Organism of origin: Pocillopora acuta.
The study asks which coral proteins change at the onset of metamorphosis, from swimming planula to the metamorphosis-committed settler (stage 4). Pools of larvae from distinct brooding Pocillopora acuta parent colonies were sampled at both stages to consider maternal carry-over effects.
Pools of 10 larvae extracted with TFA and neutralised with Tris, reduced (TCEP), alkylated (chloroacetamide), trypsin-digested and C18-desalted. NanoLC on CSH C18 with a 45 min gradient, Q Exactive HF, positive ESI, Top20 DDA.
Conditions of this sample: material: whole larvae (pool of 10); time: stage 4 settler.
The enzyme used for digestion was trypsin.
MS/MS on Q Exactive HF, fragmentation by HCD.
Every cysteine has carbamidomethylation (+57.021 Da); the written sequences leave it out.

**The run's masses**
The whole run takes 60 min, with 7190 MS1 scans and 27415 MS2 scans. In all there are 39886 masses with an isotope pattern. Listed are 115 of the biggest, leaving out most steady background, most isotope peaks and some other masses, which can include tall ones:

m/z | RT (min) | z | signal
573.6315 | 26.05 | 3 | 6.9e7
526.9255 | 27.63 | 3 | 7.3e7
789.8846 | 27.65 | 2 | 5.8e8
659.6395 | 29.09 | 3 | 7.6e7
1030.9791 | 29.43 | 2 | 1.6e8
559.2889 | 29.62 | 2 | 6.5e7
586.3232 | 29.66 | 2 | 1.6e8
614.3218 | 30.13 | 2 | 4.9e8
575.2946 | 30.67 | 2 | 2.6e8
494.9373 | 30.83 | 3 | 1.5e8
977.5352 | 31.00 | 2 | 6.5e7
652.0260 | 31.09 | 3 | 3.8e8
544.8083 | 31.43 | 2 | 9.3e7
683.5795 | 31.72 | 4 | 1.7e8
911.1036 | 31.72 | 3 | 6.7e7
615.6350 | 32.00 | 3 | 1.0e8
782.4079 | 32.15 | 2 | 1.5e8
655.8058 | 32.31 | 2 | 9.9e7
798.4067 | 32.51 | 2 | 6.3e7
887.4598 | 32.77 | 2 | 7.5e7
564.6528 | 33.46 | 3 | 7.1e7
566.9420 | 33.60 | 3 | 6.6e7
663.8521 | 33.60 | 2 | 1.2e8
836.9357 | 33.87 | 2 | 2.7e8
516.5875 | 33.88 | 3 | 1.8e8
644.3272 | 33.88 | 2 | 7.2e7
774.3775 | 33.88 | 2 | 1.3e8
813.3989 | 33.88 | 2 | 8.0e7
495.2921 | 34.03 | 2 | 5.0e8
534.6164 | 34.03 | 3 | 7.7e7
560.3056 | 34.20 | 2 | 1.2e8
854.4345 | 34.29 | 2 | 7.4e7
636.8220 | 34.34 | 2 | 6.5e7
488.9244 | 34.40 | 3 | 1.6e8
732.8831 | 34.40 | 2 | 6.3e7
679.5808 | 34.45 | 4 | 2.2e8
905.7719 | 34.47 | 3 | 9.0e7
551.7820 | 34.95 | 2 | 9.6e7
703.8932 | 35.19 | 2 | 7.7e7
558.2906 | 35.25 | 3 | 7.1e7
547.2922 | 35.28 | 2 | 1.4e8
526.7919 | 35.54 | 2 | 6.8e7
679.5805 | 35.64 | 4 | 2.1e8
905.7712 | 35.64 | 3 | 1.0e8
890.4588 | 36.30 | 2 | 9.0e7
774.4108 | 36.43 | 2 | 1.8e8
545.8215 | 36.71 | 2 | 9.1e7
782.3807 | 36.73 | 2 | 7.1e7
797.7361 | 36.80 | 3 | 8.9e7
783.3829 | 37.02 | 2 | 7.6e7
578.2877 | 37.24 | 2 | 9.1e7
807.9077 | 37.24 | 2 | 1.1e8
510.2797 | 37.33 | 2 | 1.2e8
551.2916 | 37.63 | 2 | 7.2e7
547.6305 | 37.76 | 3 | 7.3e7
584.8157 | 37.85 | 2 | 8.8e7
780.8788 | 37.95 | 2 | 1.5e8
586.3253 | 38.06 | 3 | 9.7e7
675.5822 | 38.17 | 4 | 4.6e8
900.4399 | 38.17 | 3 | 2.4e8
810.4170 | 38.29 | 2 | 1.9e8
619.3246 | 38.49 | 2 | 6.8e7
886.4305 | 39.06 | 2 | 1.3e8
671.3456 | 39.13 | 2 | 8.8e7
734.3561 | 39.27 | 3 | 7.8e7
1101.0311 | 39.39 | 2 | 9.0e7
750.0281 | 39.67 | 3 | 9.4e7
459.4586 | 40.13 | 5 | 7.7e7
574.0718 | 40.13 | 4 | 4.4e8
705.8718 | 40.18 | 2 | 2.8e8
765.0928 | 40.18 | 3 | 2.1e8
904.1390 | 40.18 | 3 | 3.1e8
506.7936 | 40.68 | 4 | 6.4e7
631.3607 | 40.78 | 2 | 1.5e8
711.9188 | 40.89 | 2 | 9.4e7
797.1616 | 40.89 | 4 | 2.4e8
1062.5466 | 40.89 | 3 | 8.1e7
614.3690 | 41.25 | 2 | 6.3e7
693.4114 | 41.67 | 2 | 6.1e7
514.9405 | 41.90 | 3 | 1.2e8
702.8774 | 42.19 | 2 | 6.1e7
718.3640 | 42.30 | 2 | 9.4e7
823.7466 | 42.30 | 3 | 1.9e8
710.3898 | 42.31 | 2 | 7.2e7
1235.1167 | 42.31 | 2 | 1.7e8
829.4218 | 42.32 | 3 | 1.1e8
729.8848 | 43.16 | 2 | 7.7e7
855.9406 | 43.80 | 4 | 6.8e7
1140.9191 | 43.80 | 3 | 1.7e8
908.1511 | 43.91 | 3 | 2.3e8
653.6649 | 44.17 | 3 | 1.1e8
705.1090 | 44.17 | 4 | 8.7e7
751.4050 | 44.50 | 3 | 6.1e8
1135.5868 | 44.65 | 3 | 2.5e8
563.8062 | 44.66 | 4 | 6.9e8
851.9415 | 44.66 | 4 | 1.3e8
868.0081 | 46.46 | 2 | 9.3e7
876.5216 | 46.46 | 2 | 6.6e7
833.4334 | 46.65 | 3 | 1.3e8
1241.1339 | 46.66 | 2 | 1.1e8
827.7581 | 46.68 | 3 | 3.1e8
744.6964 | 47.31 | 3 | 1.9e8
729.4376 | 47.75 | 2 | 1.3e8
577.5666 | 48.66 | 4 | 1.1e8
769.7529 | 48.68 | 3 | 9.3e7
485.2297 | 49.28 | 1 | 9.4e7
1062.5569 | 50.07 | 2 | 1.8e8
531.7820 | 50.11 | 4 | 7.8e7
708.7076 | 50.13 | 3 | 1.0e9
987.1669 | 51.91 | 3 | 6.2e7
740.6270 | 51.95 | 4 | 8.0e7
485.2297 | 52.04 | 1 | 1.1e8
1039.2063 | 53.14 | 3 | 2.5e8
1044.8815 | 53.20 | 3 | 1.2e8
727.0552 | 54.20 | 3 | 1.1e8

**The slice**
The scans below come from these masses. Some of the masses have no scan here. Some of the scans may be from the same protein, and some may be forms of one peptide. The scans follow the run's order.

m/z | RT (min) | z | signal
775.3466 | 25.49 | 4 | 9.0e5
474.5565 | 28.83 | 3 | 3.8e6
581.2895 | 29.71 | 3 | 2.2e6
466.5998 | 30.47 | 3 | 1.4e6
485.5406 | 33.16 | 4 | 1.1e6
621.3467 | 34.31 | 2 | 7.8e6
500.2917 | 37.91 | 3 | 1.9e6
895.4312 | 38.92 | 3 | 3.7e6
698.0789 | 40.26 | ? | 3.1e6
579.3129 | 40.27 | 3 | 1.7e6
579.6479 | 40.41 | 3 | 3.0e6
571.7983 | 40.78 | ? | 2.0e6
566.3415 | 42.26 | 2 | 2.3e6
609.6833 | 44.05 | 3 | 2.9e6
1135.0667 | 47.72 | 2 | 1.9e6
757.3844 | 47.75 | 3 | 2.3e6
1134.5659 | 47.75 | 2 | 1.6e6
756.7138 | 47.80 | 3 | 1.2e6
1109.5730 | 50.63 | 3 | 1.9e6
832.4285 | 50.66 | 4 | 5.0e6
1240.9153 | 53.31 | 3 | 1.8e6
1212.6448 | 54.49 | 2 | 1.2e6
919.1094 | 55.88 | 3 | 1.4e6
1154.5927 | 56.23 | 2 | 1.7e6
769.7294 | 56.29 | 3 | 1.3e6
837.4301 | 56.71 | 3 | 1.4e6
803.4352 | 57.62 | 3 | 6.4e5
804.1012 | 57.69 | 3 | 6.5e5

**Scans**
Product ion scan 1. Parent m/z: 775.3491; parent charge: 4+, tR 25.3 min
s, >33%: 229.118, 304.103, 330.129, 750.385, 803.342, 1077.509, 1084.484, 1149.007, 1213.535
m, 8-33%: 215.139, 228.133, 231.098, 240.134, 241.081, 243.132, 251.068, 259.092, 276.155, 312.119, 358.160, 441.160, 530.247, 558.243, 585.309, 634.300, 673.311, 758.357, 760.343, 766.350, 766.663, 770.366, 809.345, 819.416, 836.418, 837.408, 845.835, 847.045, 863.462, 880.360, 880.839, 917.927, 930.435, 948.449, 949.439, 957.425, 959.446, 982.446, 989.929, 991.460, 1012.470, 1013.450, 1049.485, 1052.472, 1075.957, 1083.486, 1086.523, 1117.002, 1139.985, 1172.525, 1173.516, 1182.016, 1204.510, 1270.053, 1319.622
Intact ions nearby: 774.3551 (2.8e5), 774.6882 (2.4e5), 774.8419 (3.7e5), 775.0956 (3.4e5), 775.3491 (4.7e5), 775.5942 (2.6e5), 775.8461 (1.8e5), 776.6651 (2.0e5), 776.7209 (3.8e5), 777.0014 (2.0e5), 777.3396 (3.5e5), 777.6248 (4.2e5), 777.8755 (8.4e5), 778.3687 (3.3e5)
Fragment assignments: b(6) (766.350), y(8) (836.418), b(14)²⁺ (845.835), b(15)-H2O²⁺ (880.360), y(20)-H2O²⁺ (1083.486), b(9) (1172.525)
Leading candidate: AWHPHHFVCDGCGESLQNQGFIEEGGK as its M+2 isotope [40%]
Protein: PDZ domain-containing protein (pdam_00012187, A0A3M6UEJ3, Pocillopora damicornis), if the peptide is right

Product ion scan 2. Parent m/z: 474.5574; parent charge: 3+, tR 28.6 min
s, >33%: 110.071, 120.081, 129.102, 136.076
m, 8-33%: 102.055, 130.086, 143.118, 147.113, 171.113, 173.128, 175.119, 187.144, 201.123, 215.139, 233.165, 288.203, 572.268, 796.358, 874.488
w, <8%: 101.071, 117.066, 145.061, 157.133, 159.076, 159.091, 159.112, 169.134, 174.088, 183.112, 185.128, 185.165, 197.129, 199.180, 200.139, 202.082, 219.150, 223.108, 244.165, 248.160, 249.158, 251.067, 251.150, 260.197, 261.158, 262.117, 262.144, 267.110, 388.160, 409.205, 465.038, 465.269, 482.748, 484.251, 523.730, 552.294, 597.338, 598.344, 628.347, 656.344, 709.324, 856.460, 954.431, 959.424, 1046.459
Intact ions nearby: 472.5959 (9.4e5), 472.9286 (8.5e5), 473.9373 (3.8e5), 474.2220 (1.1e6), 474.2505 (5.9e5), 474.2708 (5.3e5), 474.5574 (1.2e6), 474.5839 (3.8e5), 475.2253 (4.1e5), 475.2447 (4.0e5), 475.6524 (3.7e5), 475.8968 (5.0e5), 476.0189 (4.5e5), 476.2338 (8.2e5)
Fragment assignments: imm(H) (110.071), imm(F) (120.081), y(1)-H2O (129.102), y(1)-NH3 (130.086), imm(Y) (136.076), y(1) (147.113), NS-CO internal (174.088), NS internal (202.082), a(2) (233.165), b(2) (261.158), FN internal (262.117), y(2) (262.144), YSH internal (388.160), y(3) (409.205), y(8)²⁺ (523.730), y(4) (572.268), y(5) (709.324), y(6) (796.358), y(7) (959.424), y(8) (1046.459)
Leading candidate: LFNSYSHYFDK as its M+1 isotope [99%]
Protein: MAGUK p55 subfamily member 6-like (PMEA_00026945, A0AAU9XPY9, Pocillopora meandrina)

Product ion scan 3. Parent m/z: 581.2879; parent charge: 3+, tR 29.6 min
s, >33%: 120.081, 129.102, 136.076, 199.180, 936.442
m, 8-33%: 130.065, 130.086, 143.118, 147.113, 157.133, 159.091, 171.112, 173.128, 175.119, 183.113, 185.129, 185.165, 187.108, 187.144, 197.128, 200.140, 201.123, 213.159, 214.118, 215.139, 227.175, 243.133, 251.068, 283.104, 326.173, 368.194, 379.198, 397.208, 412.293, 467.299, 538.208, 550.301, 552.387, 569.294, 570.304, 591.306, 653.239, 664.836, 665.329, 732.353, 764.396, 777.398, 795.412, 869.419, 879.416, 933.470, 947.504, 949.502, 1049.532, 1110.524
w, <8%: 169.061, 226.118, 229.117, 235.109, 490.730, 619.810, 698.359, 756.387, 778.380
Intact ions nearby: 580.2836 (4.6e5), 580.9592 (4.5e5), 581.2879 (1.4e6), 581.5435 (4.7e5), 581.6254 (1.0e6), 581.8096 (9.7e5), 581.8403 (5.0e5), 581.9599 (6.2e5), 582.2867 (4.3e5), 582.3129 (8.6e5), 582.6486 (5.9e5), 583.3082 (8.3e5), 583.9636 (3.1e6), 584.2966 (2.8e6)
Fragment assignments: imm(F) (120.081), y(1)-H2O (129.102), y(1)-NH3 (130.086), imm(Y) (136.076), y(1) (147.113), b(2)-H2O (169.061), b(3)-H2O (283.104), y(8)-NH3²⁺ (490.730), y(5) (569.294), y(10)²⁺ (591.306), y(11)²⁺ (664.836), y(6) (732.353), y(7) (869.419)
Leading candidate: EGNLFAIQHYGTTYK [90%]
Protein: Propionyl-CoA carboxylase alpha chain, mitochondrial (PMEA_00022913, A0AAU9XGP2, Pocillopora meandrina)

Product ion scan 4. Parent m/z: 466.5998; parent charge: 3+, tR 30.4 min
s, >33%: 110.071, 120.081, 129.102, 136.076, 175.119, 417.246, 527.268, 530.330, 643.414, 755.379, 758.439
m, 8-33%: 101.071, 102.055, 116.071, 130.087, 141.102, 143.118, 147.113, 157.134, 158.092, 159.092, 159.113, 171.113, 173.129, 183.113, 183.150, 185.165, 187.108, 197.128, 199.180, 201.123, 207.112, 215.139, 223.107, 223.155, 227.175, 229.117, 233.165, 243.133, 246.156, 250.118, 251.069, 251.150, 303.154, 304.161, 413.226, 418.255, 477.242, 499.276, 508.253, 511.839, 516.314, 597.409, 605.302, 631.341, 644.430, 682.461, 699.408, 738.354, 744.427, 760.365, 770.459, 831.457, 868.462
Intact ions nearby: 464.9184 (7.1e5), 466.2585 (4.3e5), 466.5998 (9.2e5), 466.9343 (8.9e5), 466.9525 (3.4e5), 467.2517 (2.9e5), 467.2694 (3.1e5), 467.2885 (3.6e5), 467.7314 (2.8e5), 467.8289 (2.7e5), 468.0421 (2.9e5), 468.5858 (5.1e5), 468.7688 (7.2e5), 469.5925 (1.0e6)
Fragment assignments: imm(Q) (101.071), imm(E) (102.055), y(1)-NH3 (158.092), y(1) (175.119), y(2) (304.161), b(4) (413.226), y(3) (417.246), a(5) (499.276), b(5) (527.268), y(4) (530.330), y(5) (643.414), b(7)-NH3 (738.354), b(7) (755.379), y(6) (758.439), b(8) (868.462)
Leading candidate: RAGQNLDLLLER [99%]
Protein: PDZ domain-containing protein (pdam_00012187, A0A3M6UEJ3, Pocillopora damicornis)

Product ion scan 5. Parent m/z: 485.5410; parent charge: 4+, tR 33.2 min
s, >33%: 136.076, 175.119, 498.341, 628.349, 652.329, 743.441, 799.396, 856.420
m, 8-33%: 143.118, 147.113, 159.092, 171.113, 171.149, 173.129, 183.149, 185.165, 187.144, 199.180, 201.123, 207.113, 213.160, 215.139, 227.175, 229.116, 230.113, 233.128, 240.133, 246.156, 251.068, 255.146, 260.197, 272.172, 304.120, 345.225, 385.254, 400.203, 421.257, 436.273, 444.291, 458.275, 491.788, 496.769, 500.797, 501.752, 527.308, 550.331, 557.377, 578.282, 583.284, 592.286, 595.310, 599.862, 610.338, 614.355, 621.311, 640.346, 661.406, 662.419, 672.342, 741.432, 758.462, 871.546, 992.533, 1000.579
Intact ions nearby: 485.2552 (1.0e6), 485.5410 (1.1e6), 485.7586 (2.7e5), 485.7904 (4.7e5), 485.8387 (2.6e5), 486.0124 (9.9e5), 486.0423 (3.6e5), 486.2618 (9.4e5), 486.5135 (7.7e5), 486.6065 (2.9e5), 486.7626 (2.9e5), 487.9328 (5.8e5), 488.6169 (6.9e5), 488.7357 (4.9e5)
Fragment assignments: y(1) (175.119), y(2) (246.156), b(5)-H2O²⁺ (255.146), y(3) (345.225), y(8)²⁺ (436.273), y(4) (444.291), y(9)-H2O²⁺ (491.788), y(9)²⁺ (500.797), y(10)²⁺ (550.331), y(5) (557.377), y(11)²⁺ (599.862), b(6)-H2O (610.338), b(6) (628.349), b(7) (741.432), y(7) (743.441), y(8) (871.546), y(9) (1000.579)
Leading candidate: KPLGMTLVVEKGELVVAR [99%]
Protein: MAGUK p55 subfamily member 6-like (PMEA_00026945, A0AAU9XPY9, Pocillopora meandrina)
Likely also present: RKEDNYLTYPYLIPR (4+, m/z 486.01): y(2) (272.172), y(3) (385.254), y(4) (498.341), y(5) (661.406), y(6) (758.462)

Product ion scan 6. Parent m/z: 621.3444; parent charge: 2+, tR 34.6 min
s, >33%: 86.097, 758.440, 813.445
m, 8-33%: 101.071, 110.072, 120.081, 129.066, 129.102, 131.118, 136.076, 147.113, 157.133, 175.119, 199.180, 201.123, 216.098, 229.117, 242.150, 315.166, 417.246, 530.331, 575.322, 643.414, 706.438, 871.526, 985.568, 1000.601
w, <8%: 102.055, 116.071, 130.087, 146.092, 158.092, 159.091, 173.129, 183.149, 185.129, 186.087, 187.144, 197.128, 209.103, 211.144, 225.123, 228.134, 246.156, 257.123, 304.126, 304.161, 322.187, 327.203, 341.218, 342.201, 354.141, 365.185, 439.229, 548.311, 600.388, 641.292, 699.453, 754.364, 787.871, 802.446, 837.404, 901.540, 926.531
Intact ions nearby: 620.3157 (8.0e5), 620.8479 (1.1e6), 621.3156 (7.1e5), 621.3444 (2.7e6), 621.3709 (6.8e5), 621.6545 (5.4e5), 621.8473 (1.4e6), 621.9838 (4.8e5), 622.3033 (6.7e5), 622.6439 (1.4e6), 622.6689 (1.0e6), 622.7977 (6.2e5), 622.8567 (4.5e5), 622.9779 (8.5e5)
Compared with scan 4, this peptide measures about 156.10 Da lighter. Recurring here: scan 4's y(1), y(2), y(3), y(4), y(5) and y(6). Shifted by that mass: scan 4's b(4) to 257.123 (b(3) here).
Fragment assignments: imm(L/I) (86.097), a(2) (101.071), imm(E) (102.055), b(2) (129.066), y(1)-NH3 (158.092), y(1) (175.119), b(3) (257.123), y(2) (304.161), LDL internal (342.201), b(4)-NH3 (354.141), y(3) (417.246), y(4) (530.331), y(9)-H2O²⁺ (548.311), y(5) (643.414), y(6) (758.440), y(7) (871.526), y(8) (985.568)
Leading candidate: AGQNLDLLLER [99%]
Protein: PDZ domain-containing protein (pdam_00012187, A0A3M6UEJ3, Pocillopora damicornis)

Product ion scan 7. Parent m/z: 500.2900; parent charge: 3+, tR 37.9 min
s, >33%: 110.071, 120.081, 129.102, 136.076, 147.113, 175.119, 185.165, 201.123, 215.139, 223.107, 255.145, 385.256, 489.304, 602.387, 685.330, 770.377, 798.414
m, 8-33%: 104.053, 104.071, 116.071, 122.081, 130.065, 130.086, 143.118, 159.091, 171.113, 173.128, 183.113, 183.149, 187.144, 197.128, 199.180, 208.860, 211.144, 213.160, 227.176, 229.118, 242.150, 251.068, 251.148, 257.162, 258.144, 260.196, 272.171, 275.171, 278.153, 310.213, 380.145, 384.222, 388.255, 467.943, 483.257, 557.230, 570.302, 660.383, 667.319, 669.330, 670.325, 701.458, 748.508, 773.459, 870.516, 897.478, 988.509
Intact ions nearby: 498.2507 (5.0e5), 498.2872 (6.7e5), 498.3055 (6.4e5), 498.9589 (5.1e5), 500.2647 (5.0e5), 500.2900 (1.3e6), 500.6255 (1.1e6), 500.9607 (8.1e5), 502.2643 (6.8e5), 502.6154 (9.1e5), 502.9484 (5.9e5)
Fragment assignments: y(1)-H2O (129.102), y(1)-NH3 (130.086), y(1) (147.113), imm(W) (159.091), y(2)-H2O (257.162), y(2)-NH3 (258.144), y(2) (275.171), b(4) (384.222), y(3) (388.255), y(4) (489.304), b(5) (570.302), y(5) (602.387), b(6)-H2O (667.319), b(6) (685.330), y(6) (701.458), b(7) (798.414), b(8) (897.478)
Leading candidate: KPSAWDLVITLQK [99%]
Protein: Propionyl-CoA carboxylase alpha chain, mitochondrial (PMEA_00022913, A0AAU9XGP2, Pocillopora meandrina)

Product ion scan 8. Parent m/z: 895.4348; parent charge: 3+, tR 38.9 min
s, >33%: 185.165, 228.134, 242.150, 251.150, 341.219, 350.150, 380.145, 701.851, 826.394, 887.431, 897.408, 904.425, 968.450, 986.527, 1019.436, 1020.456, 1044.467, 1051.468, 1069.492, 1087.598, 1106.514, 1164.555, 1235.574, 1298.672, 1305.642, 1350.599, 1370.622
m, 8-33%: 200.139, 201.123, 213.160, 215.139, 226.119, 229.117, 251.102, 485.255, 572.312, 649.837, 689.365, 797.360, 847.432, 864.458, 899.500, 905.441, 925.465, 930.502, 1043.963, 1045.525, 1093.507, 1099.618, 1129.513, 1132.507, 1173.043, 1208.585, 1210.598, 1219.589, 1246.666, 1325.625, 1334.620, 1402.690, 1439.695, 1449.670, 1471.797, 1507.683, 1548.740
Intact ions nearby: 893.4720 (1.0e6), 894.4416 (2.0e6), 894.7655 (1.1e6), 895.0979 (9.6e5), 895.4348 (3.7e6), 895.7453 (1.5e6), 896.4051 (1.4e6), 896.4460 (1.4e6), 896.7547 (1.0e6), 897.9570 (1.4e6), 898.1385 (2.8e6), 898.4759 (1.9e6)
Fragment assignments: no ion series assigned
Leading candidate: unidentified

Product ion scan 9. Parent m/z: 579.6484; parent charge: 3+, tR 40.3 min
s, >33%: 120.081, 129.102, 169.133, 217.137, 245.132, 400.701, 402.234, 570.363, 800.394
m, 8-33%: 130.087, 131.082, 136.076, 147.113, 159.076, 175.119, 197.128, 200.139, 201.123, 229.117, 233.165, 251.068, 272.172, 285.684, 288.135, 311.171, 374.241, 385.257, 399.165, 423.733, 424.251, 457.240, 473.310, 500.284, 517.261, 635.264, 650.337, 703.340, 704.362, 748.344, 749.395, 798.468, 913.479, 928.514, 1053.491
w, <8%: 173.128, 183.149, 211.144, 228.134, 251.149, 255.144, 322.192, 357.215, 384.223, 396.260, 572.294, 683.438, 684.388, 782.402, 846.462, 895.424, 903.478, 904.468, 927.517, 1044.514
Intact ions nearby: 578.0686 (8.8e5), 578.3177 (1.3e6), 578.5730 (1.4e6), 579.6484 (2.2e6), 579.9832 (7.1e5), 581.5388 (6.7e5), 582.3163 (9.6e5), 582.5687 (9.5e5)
Fragment assignments: imm(F) (120.081), y(1)-H2O (129.102), y(1)-NH3 (130.087), a(2) (131.082), y(1) (147.113), b(2) (159.076), y(5)²⁺ (285.684), b(3)-H2O (288.135), PVN internal (311.171), y(3)-NH3 (357.215), y(3) (374.241), y(4) (473.310), y(5) (570.363), y(6) (683.438), y(7) (798.468), y(8) (927.517), y(8) M+1 (928.514), b(9) (1053.491)
Leading candidate: GTFLKDFEDLPVNIK as its M+1 isotope [99%]
Protein: MACPF domain-containing protein (PMEA_00019855, A0AAU9XBA1, Pocillopora meandrina)

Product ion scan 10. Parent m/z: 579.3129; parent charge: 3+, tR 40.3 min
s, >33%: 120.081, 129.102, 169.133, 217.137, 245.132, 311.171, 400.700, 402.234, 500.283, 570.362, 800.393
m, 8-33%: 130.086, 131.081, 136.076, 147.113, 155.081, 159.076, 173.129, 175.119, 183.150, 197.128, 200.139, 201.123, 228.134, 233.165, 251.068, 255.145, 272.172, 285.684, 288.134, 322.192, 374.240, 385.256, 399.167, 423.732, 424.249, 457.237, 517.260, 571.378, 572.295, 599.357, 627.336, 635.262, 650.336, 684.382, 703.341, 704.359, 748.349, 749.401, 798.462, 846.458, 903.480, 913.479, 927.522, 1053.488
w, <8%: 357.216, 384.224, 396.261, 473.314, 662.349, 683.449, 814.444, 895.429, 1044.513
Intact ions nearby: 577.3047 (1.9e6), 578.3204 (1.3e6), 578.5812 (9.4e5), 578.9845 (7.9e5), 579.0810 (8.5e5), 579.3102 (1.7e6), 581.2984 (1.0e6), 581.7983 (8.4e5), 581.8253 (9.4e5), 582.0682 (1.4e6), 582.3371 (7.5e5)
Fragment assignments: imm(F) (120.081), y(1)-H2O (129.102), y(1)-NH3 (130.086), a(2) (131.081), y(1) (147.113), b(2) (159.076), y(5)²⁺ (285.684), b(3)-H2O (288.134), PVN internal (311.171), y(3)-NH3 (357.216), y(3) (374.240), y(4) (473.314), y(5) (570.362), b(6) (662.349), y(6) (683.449), y(8) (927.522), b(9) (1053.488)
Leading candidate: GTFLKDFEDLPVNIK [99%]
Protein: MACPF domain-containing protein (PMEA_00019855, A0AAU9XBA1, Pocillopora meandrina)

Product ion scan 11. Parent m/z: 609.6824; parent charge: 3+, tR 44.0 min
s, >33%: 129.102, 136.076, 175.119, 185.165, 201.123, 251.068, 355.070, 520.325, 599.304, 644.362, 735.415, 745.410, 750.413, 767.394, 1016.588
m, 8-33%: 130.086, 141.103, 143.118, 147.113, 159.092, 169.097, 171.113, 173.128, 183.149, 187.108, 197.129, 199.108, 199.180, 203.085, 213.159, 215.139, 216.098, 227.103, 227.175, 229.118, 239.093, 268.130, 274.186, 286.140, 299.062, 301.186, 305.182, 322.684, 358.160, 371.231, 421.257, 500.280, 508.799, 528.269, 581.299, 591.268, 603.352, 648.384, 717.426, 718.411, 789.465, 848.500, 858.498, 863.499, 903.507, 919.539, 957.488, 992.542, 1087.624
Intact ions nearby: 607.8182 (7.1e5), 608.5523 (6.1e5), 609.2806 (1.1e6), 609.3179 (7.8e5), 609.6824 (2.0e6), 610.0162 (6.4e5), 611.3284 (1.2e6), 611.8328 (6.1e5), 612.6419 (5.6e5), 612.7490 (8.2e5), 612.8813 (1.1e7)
Fragment assignments: y(1) (175.119), a(2) (185.165), b(2) (213.159), PTS-H2O internal (268.130), y(2) (274.186), PTS internal (286.140), y(3) (421.257), y(9)²⁺ (508.799), y(4) (520.325), PTSLE internal (528.269), PTSLEA internal (599.304), y(5) (648.384), y(6) (735.415), y(14)-H2O²⁺ (750.413), y(7) (848.500), y(8) (919.539), y(9) (1016.588), y(10) (1087.624)
Leading candidate: VIPTSLEAPALSQVFVR [99%]
Protein: MAGUK p55 subfamily member 6-like (PMEA_00026945, A0AAU9XPY9, Pocillopora meandrina)

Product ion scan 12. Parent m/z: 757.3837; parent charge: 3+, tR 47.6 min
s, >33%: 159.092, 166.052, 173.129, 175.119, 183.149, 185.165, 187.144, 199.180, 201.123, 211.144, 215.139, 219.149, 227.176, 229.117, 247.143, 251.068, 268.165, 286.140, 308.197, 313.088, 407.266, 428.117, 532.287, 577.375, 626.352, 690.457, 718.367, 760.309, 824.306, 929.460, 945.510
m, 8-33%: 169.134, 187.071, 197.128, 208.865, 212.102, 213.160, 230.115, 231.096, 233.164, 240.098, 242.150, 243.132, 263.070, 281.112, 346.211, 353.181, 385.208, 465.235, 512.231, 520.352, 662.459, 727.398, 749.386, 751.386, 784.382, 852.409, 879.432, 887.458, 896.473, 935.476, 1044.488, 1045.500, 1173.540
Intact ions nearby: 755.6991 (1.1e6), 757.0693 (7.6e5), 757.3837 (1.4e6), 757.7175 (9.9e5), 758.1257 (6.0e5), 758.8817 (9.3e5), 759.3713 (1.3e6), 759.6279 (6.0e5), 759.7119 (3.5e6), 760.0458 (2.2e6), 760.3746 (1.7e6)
Fragment assignments: imm(W) (159.092), y(2)-NH3 (201.123), b(3) (286.140), y(3) (346.211), b(4) (385.208), y(7)²⁺ (465.235), y(4) (532.287), b(6) (626.352), y(5) (718.367), y(7) (929.460), y(8) (1044.488), y(8) M+1 (1045.500), y(9) (1173.540)
Leading candidate: IGDVLQIVEQEDPNWWQAK as its M+2 isotope [98%]
Protein: MAGUK p55 subfamily member 6-like (PMEA_00026945, A0AAU9XPY9, Pocillopora meandrina)

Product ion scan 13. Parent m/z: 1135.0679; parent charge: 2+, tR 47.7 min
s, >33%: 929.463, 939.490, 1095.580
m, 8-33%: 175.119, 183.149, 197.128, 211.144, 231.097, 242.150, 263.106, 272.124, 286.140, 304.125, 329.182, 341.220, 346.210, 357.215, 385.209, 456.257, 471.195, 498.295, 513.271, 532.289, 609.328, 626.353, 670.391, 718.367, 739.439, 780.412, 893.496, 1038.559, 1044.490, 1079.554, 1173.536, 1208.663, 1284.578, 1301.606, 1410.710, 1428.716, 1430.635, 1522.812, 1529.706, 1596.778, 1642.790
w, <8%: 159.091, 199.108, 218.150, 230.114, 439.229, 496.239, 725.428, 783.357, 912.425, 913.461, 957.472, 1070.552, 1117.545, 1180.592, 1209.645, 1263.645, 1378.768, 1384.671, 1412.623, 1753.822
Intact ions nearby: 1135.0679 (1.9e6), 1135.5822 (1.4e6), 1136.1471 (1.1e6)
Fragment assignments: imm(W) (159.091), y(2) (218.150), LQ internal (242.150), GDV internal (272.124), b(3) (286.140), y(3)-NH3 (329.182), VLQ internal (341.220), y(3) (346.210), a(4) (357.215), b(4) (385.209), b(5) (498.295), y(4) (532.289), b(6)-NH3 (609.328), b(6) (626.353), y(5) (718.367), b(7) (739.439), PNWWQA internal (783.357), y(7) (929.463), y(8) (1044.490), y(9) (1173.536), y(10)-NH3 (1284.578), y(10) (1301.606), y(11)-H2O (1412.623), y(11) (1430.635), y(12) (1529.706), y(13) (1642.790), y(14)-NH3 (1753.822)
Leading candidate: IGDVLQIVEQEDPNWWQAK as its M+1 isotope [99%]
Protein: MAGUK p55 subfamily member 6-like (PMEA_00026945, A0AAU9XPY9, Pocillopora meandrina)

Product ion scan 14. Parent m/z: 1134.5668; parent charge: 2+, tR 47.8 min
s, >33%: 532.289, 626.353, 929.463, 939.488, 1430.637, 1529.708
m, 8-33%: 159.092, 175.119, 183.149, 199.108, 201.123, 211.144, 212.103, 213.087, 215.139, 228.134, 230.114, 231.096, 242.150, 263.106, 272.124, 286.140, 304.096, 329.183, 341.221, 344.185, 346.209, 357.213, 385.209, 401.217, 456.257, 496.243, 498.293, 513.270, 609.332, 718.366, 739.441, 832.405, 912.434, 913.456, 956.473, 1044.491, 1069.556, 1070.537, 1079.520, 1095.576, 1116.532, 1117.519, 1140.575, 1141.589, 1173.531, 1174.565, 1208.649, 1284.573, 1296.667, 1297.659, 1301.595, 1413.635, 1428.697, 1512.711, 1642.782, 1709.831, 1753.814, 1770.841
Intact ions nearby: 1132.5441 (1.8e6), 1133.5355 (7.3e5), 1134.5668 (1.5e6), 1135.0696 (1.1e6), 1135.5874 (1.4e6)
Fragment assignments: imm(W) (159.092), y(2)-NH3 (201.123), PN internal (212.103), DP internal (213.087), LQ internal (242.150), GDV internal (272.124), b(3) (286.140), y(3)-NH3 (329.183), VLQ internal (341.221), y(3) (346.209), a(4) (357.213), b(4) (385.209), b(5) (498.293), y(4) (532.289), b(6)-NH3 (609.332), b(6) (626.353), y(5) (718.366), b(7) (739.441), y(6) (832.405), y(7)-NH3 (912.434), y(7) (929.463), y(8) (1044.491), y(9) (1173.531), y(10)-NH3 (1284.573), y(10) (1301.595), y(11) (1430.637), y(12) (1529.708), y(13) (1642.782), y(14)-NH3 (1753.814), y(14) (1770.841)
Leading candidate: IGDVLQIVEQEDPNWWQAK [99%]
Protein: MAGUK p55 subfamily member 6-like (PMEA_00026945, A0AAU9XPY9, Pocillopora meandrina)

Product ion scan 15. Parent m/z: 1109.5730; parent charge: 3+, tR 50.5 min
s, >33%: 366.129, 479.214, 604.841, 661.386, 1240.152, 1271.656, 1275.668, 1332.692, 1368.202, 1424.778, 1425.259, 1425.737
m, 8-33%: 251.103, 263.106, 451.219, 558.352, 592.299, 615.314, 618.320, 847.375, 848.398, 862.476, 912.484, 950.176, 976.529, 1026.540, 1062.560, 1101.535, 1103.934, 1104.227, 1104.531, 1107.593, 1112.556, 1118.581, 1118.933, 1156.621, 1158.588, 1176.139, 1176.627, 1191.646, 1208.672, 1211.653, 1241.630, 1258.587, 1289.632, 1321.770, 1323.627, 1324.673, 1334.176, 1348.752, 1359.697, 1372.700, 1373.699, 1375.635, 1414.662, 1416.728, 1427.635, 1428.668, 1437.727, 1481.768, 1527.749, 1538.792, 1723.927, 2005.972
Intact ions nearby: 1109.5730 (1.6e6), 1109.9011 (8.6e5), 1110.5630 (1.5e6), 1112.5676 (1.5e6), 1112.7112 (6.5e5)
Fragment assignments: b(2) (251.103), b(3) (366.129), a(4) (451.219), b(4) (479.214), y(4) (558.352), b(5) (592.299), y(10)²⁺ (604.841), y(11)²⁺ (661.386), b(8) (848.398), y(15)²⁺ (862.476), y(17)²⁺ (976.529), y(19)²⁺ (1107.593), y(20)²⁺ (1176.139), y(10)-NH3 (1191.646), y(10) (1208.672), y(21)²⁺ (1211.653), y(22)²⁺ (1240.152), b(12)-H2O (1258.587), y(23)²⁺ (1275.668), y(11) (1321.770), y(24)²⁺ (1332.692), y(25)-NH3²⁺ (1359.697), y(25)²⁺ (1368.202), y(26)²⁺ (1424.778), y(28)²⁺ (1538.792), y(15) (1723.927), b(19) (2005.972)
Leading candidate: SYDILANAGAHYVIDSISDLPPVIEDINRR [99%]
Protein: Phosphonoacetaldehyde hydrolase (PMEA_00034811, A0AAU9W7R0, Pocillopora meandrina)

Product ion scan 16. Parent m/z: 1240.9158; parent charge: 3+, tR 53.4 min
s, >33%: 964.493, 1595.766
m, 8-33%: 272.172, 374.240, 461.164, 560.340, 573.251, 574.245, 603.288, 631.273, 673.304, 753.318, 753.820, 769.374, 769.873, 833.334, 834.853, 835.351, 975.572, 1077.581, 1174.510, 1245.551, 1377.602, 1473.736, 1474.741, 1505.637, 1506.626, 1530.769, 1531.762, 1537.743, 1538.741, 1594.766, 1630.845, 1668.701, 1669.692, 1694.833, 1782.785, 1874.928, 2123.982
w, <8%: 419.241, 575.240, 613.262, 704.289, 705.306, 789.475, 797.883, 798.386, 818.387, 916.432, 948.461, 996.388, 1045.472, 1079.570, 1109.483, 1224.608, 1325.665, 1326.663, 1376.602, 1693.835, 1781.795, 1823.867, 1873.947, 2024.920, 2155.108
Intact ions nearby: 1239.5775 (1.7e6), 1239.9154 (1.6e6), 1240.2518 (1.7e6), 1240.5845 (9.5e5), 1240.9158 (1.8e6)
Fragment assignments: no ion series assigned
Leading candidate: not identified

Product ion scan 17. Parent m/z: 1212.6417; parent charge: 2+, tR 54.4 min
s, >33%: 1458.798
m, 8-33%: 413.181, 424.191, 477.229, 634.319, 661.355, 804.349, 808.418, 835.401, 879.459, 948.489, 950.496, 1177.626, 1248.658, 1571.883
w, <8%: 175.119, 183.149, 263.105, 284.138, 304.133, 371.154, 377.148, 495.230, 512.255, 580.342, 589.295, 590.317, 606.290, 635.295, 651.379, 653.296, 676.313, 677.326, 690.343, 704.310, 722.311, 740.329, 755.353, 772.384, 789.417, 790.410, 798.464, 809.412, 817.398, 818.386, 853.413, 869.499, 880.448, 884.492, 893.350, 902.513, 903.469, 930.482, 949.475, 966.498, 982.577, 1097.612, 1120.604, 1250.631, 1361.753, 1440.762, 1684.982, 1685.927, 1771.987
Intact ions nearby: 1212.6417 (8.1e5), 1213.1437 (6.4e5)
Fragment assignments: M(ox)AGT internal (377.148), b(3) (424.191), y(4) (477.229), b(4) (495.230), b(6)-CH4SO (589.295), y(5) (590.317), b(6)-H2O (635.295), b(6) (653.296), y(6) (661.355), b(7)-H2O (722.311), b(7) (740.329), b(8)-CH4SO (789.417), y(7)-H2O (790.410), y(7) (808.418), b(8)-H2O (835.401), b(8) (853.413), y(8) (879.459), b(9)-H2O (948.489), y(9) (950.496), b(9) (966.498), y(11) (1120.604), y(12) (1177.626), y(13) (1248.658), y(14) (1361.753), y(15) (1458.798), y(16) (1571.883), y(17) (1684.982), y(18) (1771.987)
Leading candidate: YLM(ox)AGTSLLPIAGGIAAFAIDQSK [99%]
Protein: DUF1772 domain-containing protein (pdam_00003888, A0A3M6U618, Pocillopora damicornis)

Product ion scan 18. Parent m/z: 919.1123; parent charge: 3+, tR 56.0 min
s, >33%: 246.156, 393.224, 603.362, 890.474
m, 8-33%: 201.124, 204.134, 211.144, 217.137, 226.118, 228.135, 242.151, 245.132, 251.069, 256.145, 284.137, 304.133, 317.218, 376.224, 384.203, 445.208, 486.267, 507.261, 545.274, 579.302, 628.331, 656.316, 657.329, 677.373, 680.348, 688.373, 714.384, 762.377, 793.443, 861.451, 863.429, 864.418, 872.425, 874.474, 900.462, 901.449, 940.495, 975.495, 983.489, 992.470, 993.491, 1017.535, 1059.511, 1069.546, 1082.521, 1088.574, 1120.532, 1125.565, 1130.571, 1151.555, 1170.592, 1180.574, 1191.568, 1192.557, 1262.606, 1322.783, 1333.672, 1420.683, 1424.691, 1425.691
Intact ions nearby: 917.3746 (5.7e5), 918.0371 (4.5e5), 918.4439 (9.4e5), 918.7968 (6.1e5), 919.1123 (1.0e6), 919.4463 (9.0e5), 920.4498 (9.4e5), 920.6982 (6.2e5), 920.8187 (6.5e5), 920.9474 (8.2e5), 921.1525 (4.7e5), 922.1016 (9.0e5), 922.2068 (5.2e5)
Fragment assignments: y(2) (204.134), a(2) (217.137), b(2) (245.132), y(3) (317.218), b(4) (445.208), y(5) (579.302), y(6) (680.348), y(7) (793.443), y(8) (940.495), y(9) (1069.546), y(10) (1170.592), y(11) (1333.672), b(14) (1420.683)
Leading candidate: MIAEVDTTNSGTISYTEFLTMMLGK as its M+2 isotope [85%]
Protein: EF-hand domain-containing protein (PMEA_00022043, A0AAU9VSZ1, Pocillopora meandrina)

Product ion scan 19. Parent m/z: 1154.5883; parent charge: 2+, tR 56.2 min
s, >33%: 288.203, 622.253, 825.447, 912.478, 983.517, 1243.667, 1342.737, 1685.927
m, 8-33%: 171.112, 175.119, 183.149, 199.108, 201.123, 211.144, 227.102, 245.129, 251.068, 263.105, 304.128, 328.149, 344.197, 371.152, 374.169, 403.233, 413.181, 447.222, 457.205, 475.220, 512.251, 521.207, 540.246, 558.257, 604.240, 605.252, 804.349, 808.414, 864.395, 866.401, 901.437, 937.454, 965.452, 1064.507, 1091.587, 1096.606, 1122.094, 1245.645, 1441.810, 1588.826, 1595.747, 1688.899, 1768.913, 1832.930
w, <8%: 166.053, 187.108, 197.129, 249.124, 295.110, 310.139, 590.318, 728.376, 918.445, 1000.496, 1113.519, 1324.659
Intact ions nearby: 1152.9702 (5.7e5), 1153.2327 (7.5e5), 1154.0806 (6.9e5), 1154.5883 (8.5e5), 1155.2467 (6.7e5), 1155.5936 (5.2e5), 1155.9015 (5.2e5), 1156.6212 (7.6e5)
Fragment assignments: a(2) (171.112), y(1) (175.119), PI-CO internal (183.149), b(2) (199.108), PI internal (211.144), PE internal (227.102), PF internal (245.129), y(2) (288.203), FM(ox) internal (295.110), b(3)-H2O (310.139), b(3) (328.149), PFV internal (344.197), PEF internal (374.169), y(3) (403.233), a(4) (447.222), b(4)-H2O (457.205), b(4) (475.220), PEFM(ox) internal (521.207), b(5)-CH4SO (558.257), b(5)-H2O (604.240), b(5) (622.253), y(7)-NH3 (808.414), y(7) (825.447), y(8) (912.478), a(8) (937.454), b(8) (965.452), y(9) (983.517), b(9) (1064.507), y(10) (1096.606), prec-CH4SO²⁺ (1122.094), y(11) (1243.667), b(11) (1324.659), y(12) (1342.737), y(13) (1441.810), y(15) (1685.927)
Leading candidate: TPEFM(ox)PFVVFIASPPIDDLR as its M+1 isotope [99%]
Protein: MAGUK p55 subfamily member 6-like (PMEA_00026945, A0AAU9XPY9, Pocillopora meandrina)

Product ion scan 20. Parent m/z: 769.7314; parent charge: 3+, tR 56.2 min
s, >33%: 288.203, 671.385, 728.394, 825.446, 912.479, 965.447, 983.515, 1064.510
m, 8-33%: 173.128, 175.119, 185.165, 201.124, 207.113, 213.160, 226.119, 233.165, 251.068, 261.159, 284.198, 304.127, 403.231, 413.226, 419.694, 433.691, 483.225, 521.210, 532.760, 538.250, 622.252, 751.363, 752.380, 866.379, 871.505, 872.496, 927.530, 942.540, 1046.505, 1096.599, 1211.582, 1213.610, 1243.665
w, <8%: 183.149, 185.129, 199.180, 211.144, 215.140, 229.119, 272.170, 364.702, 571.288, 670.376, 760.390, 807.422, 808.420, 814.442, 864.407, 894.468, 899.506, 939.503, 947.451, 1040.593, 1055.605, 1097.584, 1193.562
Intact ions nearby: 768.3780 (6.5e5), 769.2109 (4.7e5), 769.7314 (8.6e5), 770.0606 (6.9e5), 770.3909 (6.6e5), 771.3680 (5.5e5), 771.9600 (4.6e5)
Fragment assignments: y(1) (175.119), PI-CO internal (183.149), IA internal (185.129), ID-CO internal (201.124), PI internal (211.144), ID internal (229.119), FI-CO internal (233.165), FI internal (261.159), y(2) (288.203), y(6)²⁺ (364.702), y(3) (403.231), y(7)²⁺ (413.226), PEFM(ox) internal (521.210), PPIDD internal (538.250), b(5) (622.252), y(6) (728.394), y(7)-NH3 (808.420), y(7) (825.446), b(7) (866.379), y(8)-H2O (894.468), y(8) (912.479), b(8) (965.447), y(9) (983.515), b(9)-H2O (1046.505), b(9) (1064.510), y(10) (1096.599), b(10)-H2O (1193.562), b(10) (1211.582), y(11) (1243.665)
Leading candidate: TPEFM(ox)PFVVFIASPPIDDLR [98%]
Protein: MAGUK p55 subfamily member 6-like (PMEA_00026945, A0AAU9XPY9, Pocillopora meandrina)

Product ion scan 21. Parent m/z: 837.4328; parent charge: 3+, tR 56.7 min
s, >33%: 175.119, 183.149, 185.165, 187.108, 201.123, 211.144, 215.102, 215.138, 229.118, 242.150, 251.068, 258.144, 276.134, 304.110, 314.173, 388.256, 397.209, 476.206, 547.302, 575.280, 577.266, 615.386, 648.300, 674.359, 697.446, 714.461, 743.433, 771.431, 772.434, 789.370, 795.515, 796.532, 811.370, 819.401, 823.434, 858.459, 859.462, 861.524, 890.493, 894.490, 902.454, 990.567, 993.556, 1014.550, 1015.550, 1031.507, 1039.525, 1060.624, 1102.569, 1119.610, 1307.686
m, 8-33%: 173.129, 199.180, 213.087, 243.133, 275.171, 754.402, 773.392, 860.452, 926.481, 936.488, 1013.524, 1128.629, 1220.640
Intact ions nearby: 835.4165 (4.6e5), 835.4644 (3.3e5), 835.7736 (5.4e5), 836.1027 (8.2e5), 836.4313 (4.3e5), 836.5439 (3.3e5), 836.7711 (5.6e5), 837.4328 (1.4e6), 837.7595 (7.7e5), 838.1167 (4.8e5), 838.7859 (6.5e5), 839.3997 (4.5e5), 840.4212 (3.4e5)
Fragment assignments: y(2)-NH3 (258.144), y(2) (275.171), b(3) (276.134), VVD internal (314.173), y(3) (388.256), b(5) (476.206), b(6) (575.280), y(5) (615.386), b(7) (674.359), y(6) (714.461), b(8) (789.370), y(7) (861.524), b(9) (902.454), y(8) (990.567), b(10) (1031.507), y(9)-NH3 (1102.569), y(9) (1119.610), y(10) (1220.640), y(11) (1307.686)
Leading candidate: AGFAEVVDLEATSTEEFVNLIQK [90%]
Protein: Glucuronosyltransferase (pdam_00005901, A0A3M6TBC4, Pocillopora damicornis)

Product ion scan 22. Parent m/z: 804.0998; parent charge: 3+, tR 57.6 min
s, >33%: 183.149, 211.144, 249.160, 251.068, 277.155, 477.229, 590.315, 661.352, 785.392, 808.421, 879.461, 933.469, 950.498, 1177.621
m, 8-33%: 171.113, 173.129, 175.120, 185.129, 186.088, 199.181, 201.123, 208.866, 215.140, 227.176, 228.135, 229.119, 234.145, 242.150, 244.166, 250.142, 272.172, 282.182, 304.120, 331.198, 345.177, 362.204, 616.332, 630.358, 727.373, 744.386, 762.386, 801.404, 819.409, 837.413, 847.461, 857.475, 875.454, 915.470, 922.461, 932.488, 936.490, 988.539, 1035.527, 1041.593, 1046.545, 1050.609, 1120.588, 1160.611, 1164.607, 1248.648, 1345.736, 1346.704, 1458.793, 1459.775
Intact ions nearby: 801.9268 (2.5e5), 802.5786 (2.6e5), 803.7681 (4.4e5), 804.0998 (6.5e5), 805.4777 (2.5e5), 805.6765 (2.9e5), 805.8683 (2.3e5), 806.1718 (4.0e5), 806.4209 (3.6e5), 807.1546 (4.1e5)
Fragment assignments: GI internal (171.113), SL-CO internal (173.129), LP-CO internal (183.149), IA internal (185.129), AGG internal (186.088), LL-CO internal (199.181), SL internal (201.123), LP internal (211.144), LL internal (227.176), GGI internal (228.135), ID internal (229.119), y(2) (234.145), IAG internal (242.150), a(2) (249.160), b(2) (277.155), PIA internal (282.182), y(3)-NH3 (345.177), y(3) (362.204), y(4) (477.229), y(5) (590.315), y(6) (661.352), y(7) (808.421), b(8)-H2O (819.409), b(8) (837.413), y(8) (879.461), b(9)-H2O (932.488), y(9)-NH3 (933.469), b(9) (950.498), y(10)-NH3 (1046.545), y(11) (1120.588), y(12)-NH3 (1160.611), y(12) (1177.621), y(13) (1248.648), b(14) (1345.736), b(15) (1458.793)
Leading candidate: YLMAGTSLLPIAGGIAAFAIDQSK as its M+2 isotope [99%]
Protein: DUF1772 domain-containing protein (pdam_00003888, A0A3M6U618, Pocillopora damicornis)

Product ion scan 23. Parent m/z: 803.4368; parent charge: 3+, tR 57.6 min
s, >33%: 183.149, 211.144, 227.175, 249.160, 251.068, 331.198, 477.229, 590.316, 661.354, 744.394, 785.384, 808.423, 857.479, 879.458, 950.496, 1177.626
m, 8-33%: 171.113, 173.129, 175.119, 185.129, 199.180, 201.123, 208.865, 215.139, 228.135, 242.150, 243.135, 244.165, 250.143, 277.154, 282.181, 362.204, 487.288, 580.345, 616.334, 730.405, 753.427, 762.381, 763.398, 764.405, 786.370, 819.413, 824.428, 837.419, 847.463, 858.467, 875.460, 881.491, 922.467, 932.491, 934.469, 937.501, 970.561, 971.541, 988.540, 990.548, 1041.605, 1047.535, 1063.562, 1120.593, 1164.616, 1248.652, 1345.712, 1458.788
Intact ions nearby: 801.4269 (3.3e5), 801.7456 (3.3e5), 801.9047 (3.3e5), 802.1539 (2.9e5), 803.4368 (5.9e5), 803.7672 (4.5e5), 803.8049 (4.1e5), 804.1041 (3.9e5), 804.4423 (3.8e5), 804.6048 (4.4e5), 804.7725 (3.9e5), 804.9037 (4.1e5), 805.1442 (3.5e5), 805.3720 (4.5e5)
Compared with scan 17, this peptide measures about 15.98 Da lighter. The peaks in common include that scan's y(4), y(5), y(6), y(7), y(8), y(11), y(12) and y(13). Shifted by that mass: that scan's b(8) to 837.419, b(9) to 950.496.
Fragment assignments: GI internal (171.113), SL-CO internal (173.129), LP-CO internal (183.149), IA internal (185.129), LL-CO internal (199.180), SL internal (201.123), LP internal (211.144), LL internal (227.175), GGI internal (228.135), IAG internal (242.150), a(2) (249.160), b(2) (277.154), PIA internal (282.181), y(3) (362.204), y(4) (477.229), y(5) (590.316), y(6) (661.354), y(7) (808.423), b(8)-H2O (819.413), b(8) (837.419), y(8) (879.458), b(9)-H2O (932.491), b(9) (950.496), b(10) (1047.535), y(10) (1063.562), y(11) (1120.593), y(12) (1177.626), y(13) (1248.652), b(14) (1345.712), b(15) (1458.788)
Leading candidate: YLMAGTSLLPIAGGIAAFAIDQSK [99%]
Protein: DUF1772 domain-containing protein (pdam_00003888, A0A3M6U618, Pocillopora damicornis)

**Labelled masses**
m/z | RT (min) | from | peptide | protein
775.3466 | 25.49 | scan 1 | AWHPHHFVCDGCGESLQNQGFIEEGGK as its M+2 isotope (only a guess) | PDZ domain-containing protein (A0A3M6UEJ3), if the peptide is right
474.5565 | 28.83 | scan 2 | LFNSYSHYFDK as its M+1 isotope | MAGUK p55 subfamily member 6-like (A0AAU9XPY9)
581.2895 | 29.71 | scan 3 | EGNLFAIQHYGTTYK | Propionyl-CoA carboxylase alpha chain, mitochondrial (A0AAU9XGP2)
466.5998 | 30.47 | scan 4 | RAGQNLDLLLER | PDZ domain-containing protein (A0A3M6UEJ3)
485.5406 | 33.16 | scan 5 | KPLGMTLVVEKGELVVAR | MAGUK p55 subfamily member 6-like (A0AAU9XPY9)
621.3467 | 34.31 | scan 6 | AGQNLDLLLER | PDZ domain-containing protein (A0A3M6UEJ3)
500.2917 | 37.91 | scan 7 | KPSAWDLVITLQK | Propionyl-CoA carboxylase alpha chain, mitochondrial (A0AAU9XGP2)
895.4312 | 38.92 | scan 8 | not assigned | -
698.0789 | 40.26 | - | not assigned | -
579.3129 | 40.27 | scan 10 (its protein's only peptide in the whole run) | GTFLKDFEDLPVNIK | MACPF domain-containing protein (A0AAU9XBA1) (rests on one peptide)
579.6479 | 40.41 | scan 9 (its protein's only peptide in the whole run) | GTFLKDFEDLPVNIK as its M+1 isotope | MACPF domain-containing protein (A0AAU9XBA1) (rests on one peptide)
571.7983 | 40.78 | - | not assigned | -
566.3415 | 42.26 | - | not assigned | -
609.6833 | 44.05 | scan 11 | VIPTSLEAPALSQVFVR | MAGUK p55 subfamily member 6-like (A0AAU9XPY9)
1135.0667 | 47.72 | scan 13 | IGDVLQIVEQEDPNWWQAK as its M+1 isotope | MAGUK p55 subfamily member 6-like (A0AAU9XPY9)
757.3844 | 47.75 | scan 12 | IGDVLQIVEQEDPNWWQAK as its M+2 isotope | MAGUK p55 subfamily member 6-like (A0AAU9XPY9)
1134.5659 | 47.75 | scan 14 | IGDVLQIVEQEDPNWWQAK | MAGUK p55 subfamily member 6-like (A0AAU9XPY9)
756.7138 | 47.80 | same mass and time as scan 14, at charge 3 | IGDVLQIVEQEDPNWWQAK | MAGUK p55 subfamily member 6-like (A0AAU9XPY9)
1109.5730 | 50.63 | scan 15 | SYDILANAGAHYVIDSISDLPPVIEDINRR | Phosphonoacetaldehyde hydrolase (A0AAU9W7R0)
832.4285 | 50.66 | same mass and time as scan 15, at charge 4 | SYDILANAGAHYVIDSISDLPPVIEDINRR | Phosphonoacetaldehyde hydrolase (A0AAU9W7R0)
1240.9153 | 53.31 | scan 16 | not assigned | -
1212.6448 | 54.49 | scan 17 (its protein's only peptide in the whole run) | YLM(ox)AGTSLLPIAGGIAAFAIDQSK | DUF1772 domain-containing protein (A0A3M6U618) (rests on one peptide)
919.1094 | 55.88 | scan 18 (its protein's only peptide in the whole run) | MIAEVDTTNSGTISYTEFLTMMLGK as its M+2 isotope | EF-hand domain-containing protein (A0AAU9VSZ1) (rests on one peptide)
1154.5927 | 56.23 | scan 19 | TPEFM(ox)PFVVFIASPPIDDLR as its M+1 isotope | MAGUK p55 subfamily member 6-like (A0AAU9XPY9)
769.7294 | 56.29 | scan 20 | TPEFM(ox)PFVVFIASPPIDDLR | MAGUK p55 subfamily member 6-like (A0AAU9XPY9)
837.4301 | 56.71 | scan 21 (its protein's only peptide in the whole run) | AGFAEVVDLEATSTEEFVNLIQK | Glucuronosyltransferase (A0A3M6TBC4) (rests on one peptide)
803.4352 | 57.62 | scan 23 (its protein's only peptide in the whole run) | YLMAGTSLLPIAGGIAAFAIDQSK | DUF1772 domain-containing protein (A0A3M6U618) (rests on one peptide)
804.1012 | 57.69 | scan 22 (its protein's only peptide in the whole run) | YLMAGTSLLPIAGGIAAFAIDQSK as its M+2 isotope | DUF1772 domain-containing protein (A0A3M6U618) (rests on one peptide)

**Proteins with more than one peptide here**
- Scans 2, 5, 11, 12, 13, 14, 19 and 20: 5 peptides of MAGUK p55 subfamily member 6-like (PMEA_00026945, A0AAU9XPY9, Pocillopora meandrina). These scans cover residues 154-171, 220-236, 260-278, 458-477 and 508-518 of its 552 residues.
- Scans 3 and 7: 2 peptides of Propionyl-CoA carboxylase alpha chain, mitochondrial (PMEA_00022913, A0AAU9XGP2, Pocillopora meandrina). These scans cover residues 542-554 and 608-622 of its 720 residues.
- Scans 4 and 6: 2 peptides of PDZ domain-containing protein (pdam_00012187, A0A3M6UEJ3, Pocillopora damicornis). These scans cover residues 74-85 of its 837 residues. Scan 1 may belong here too.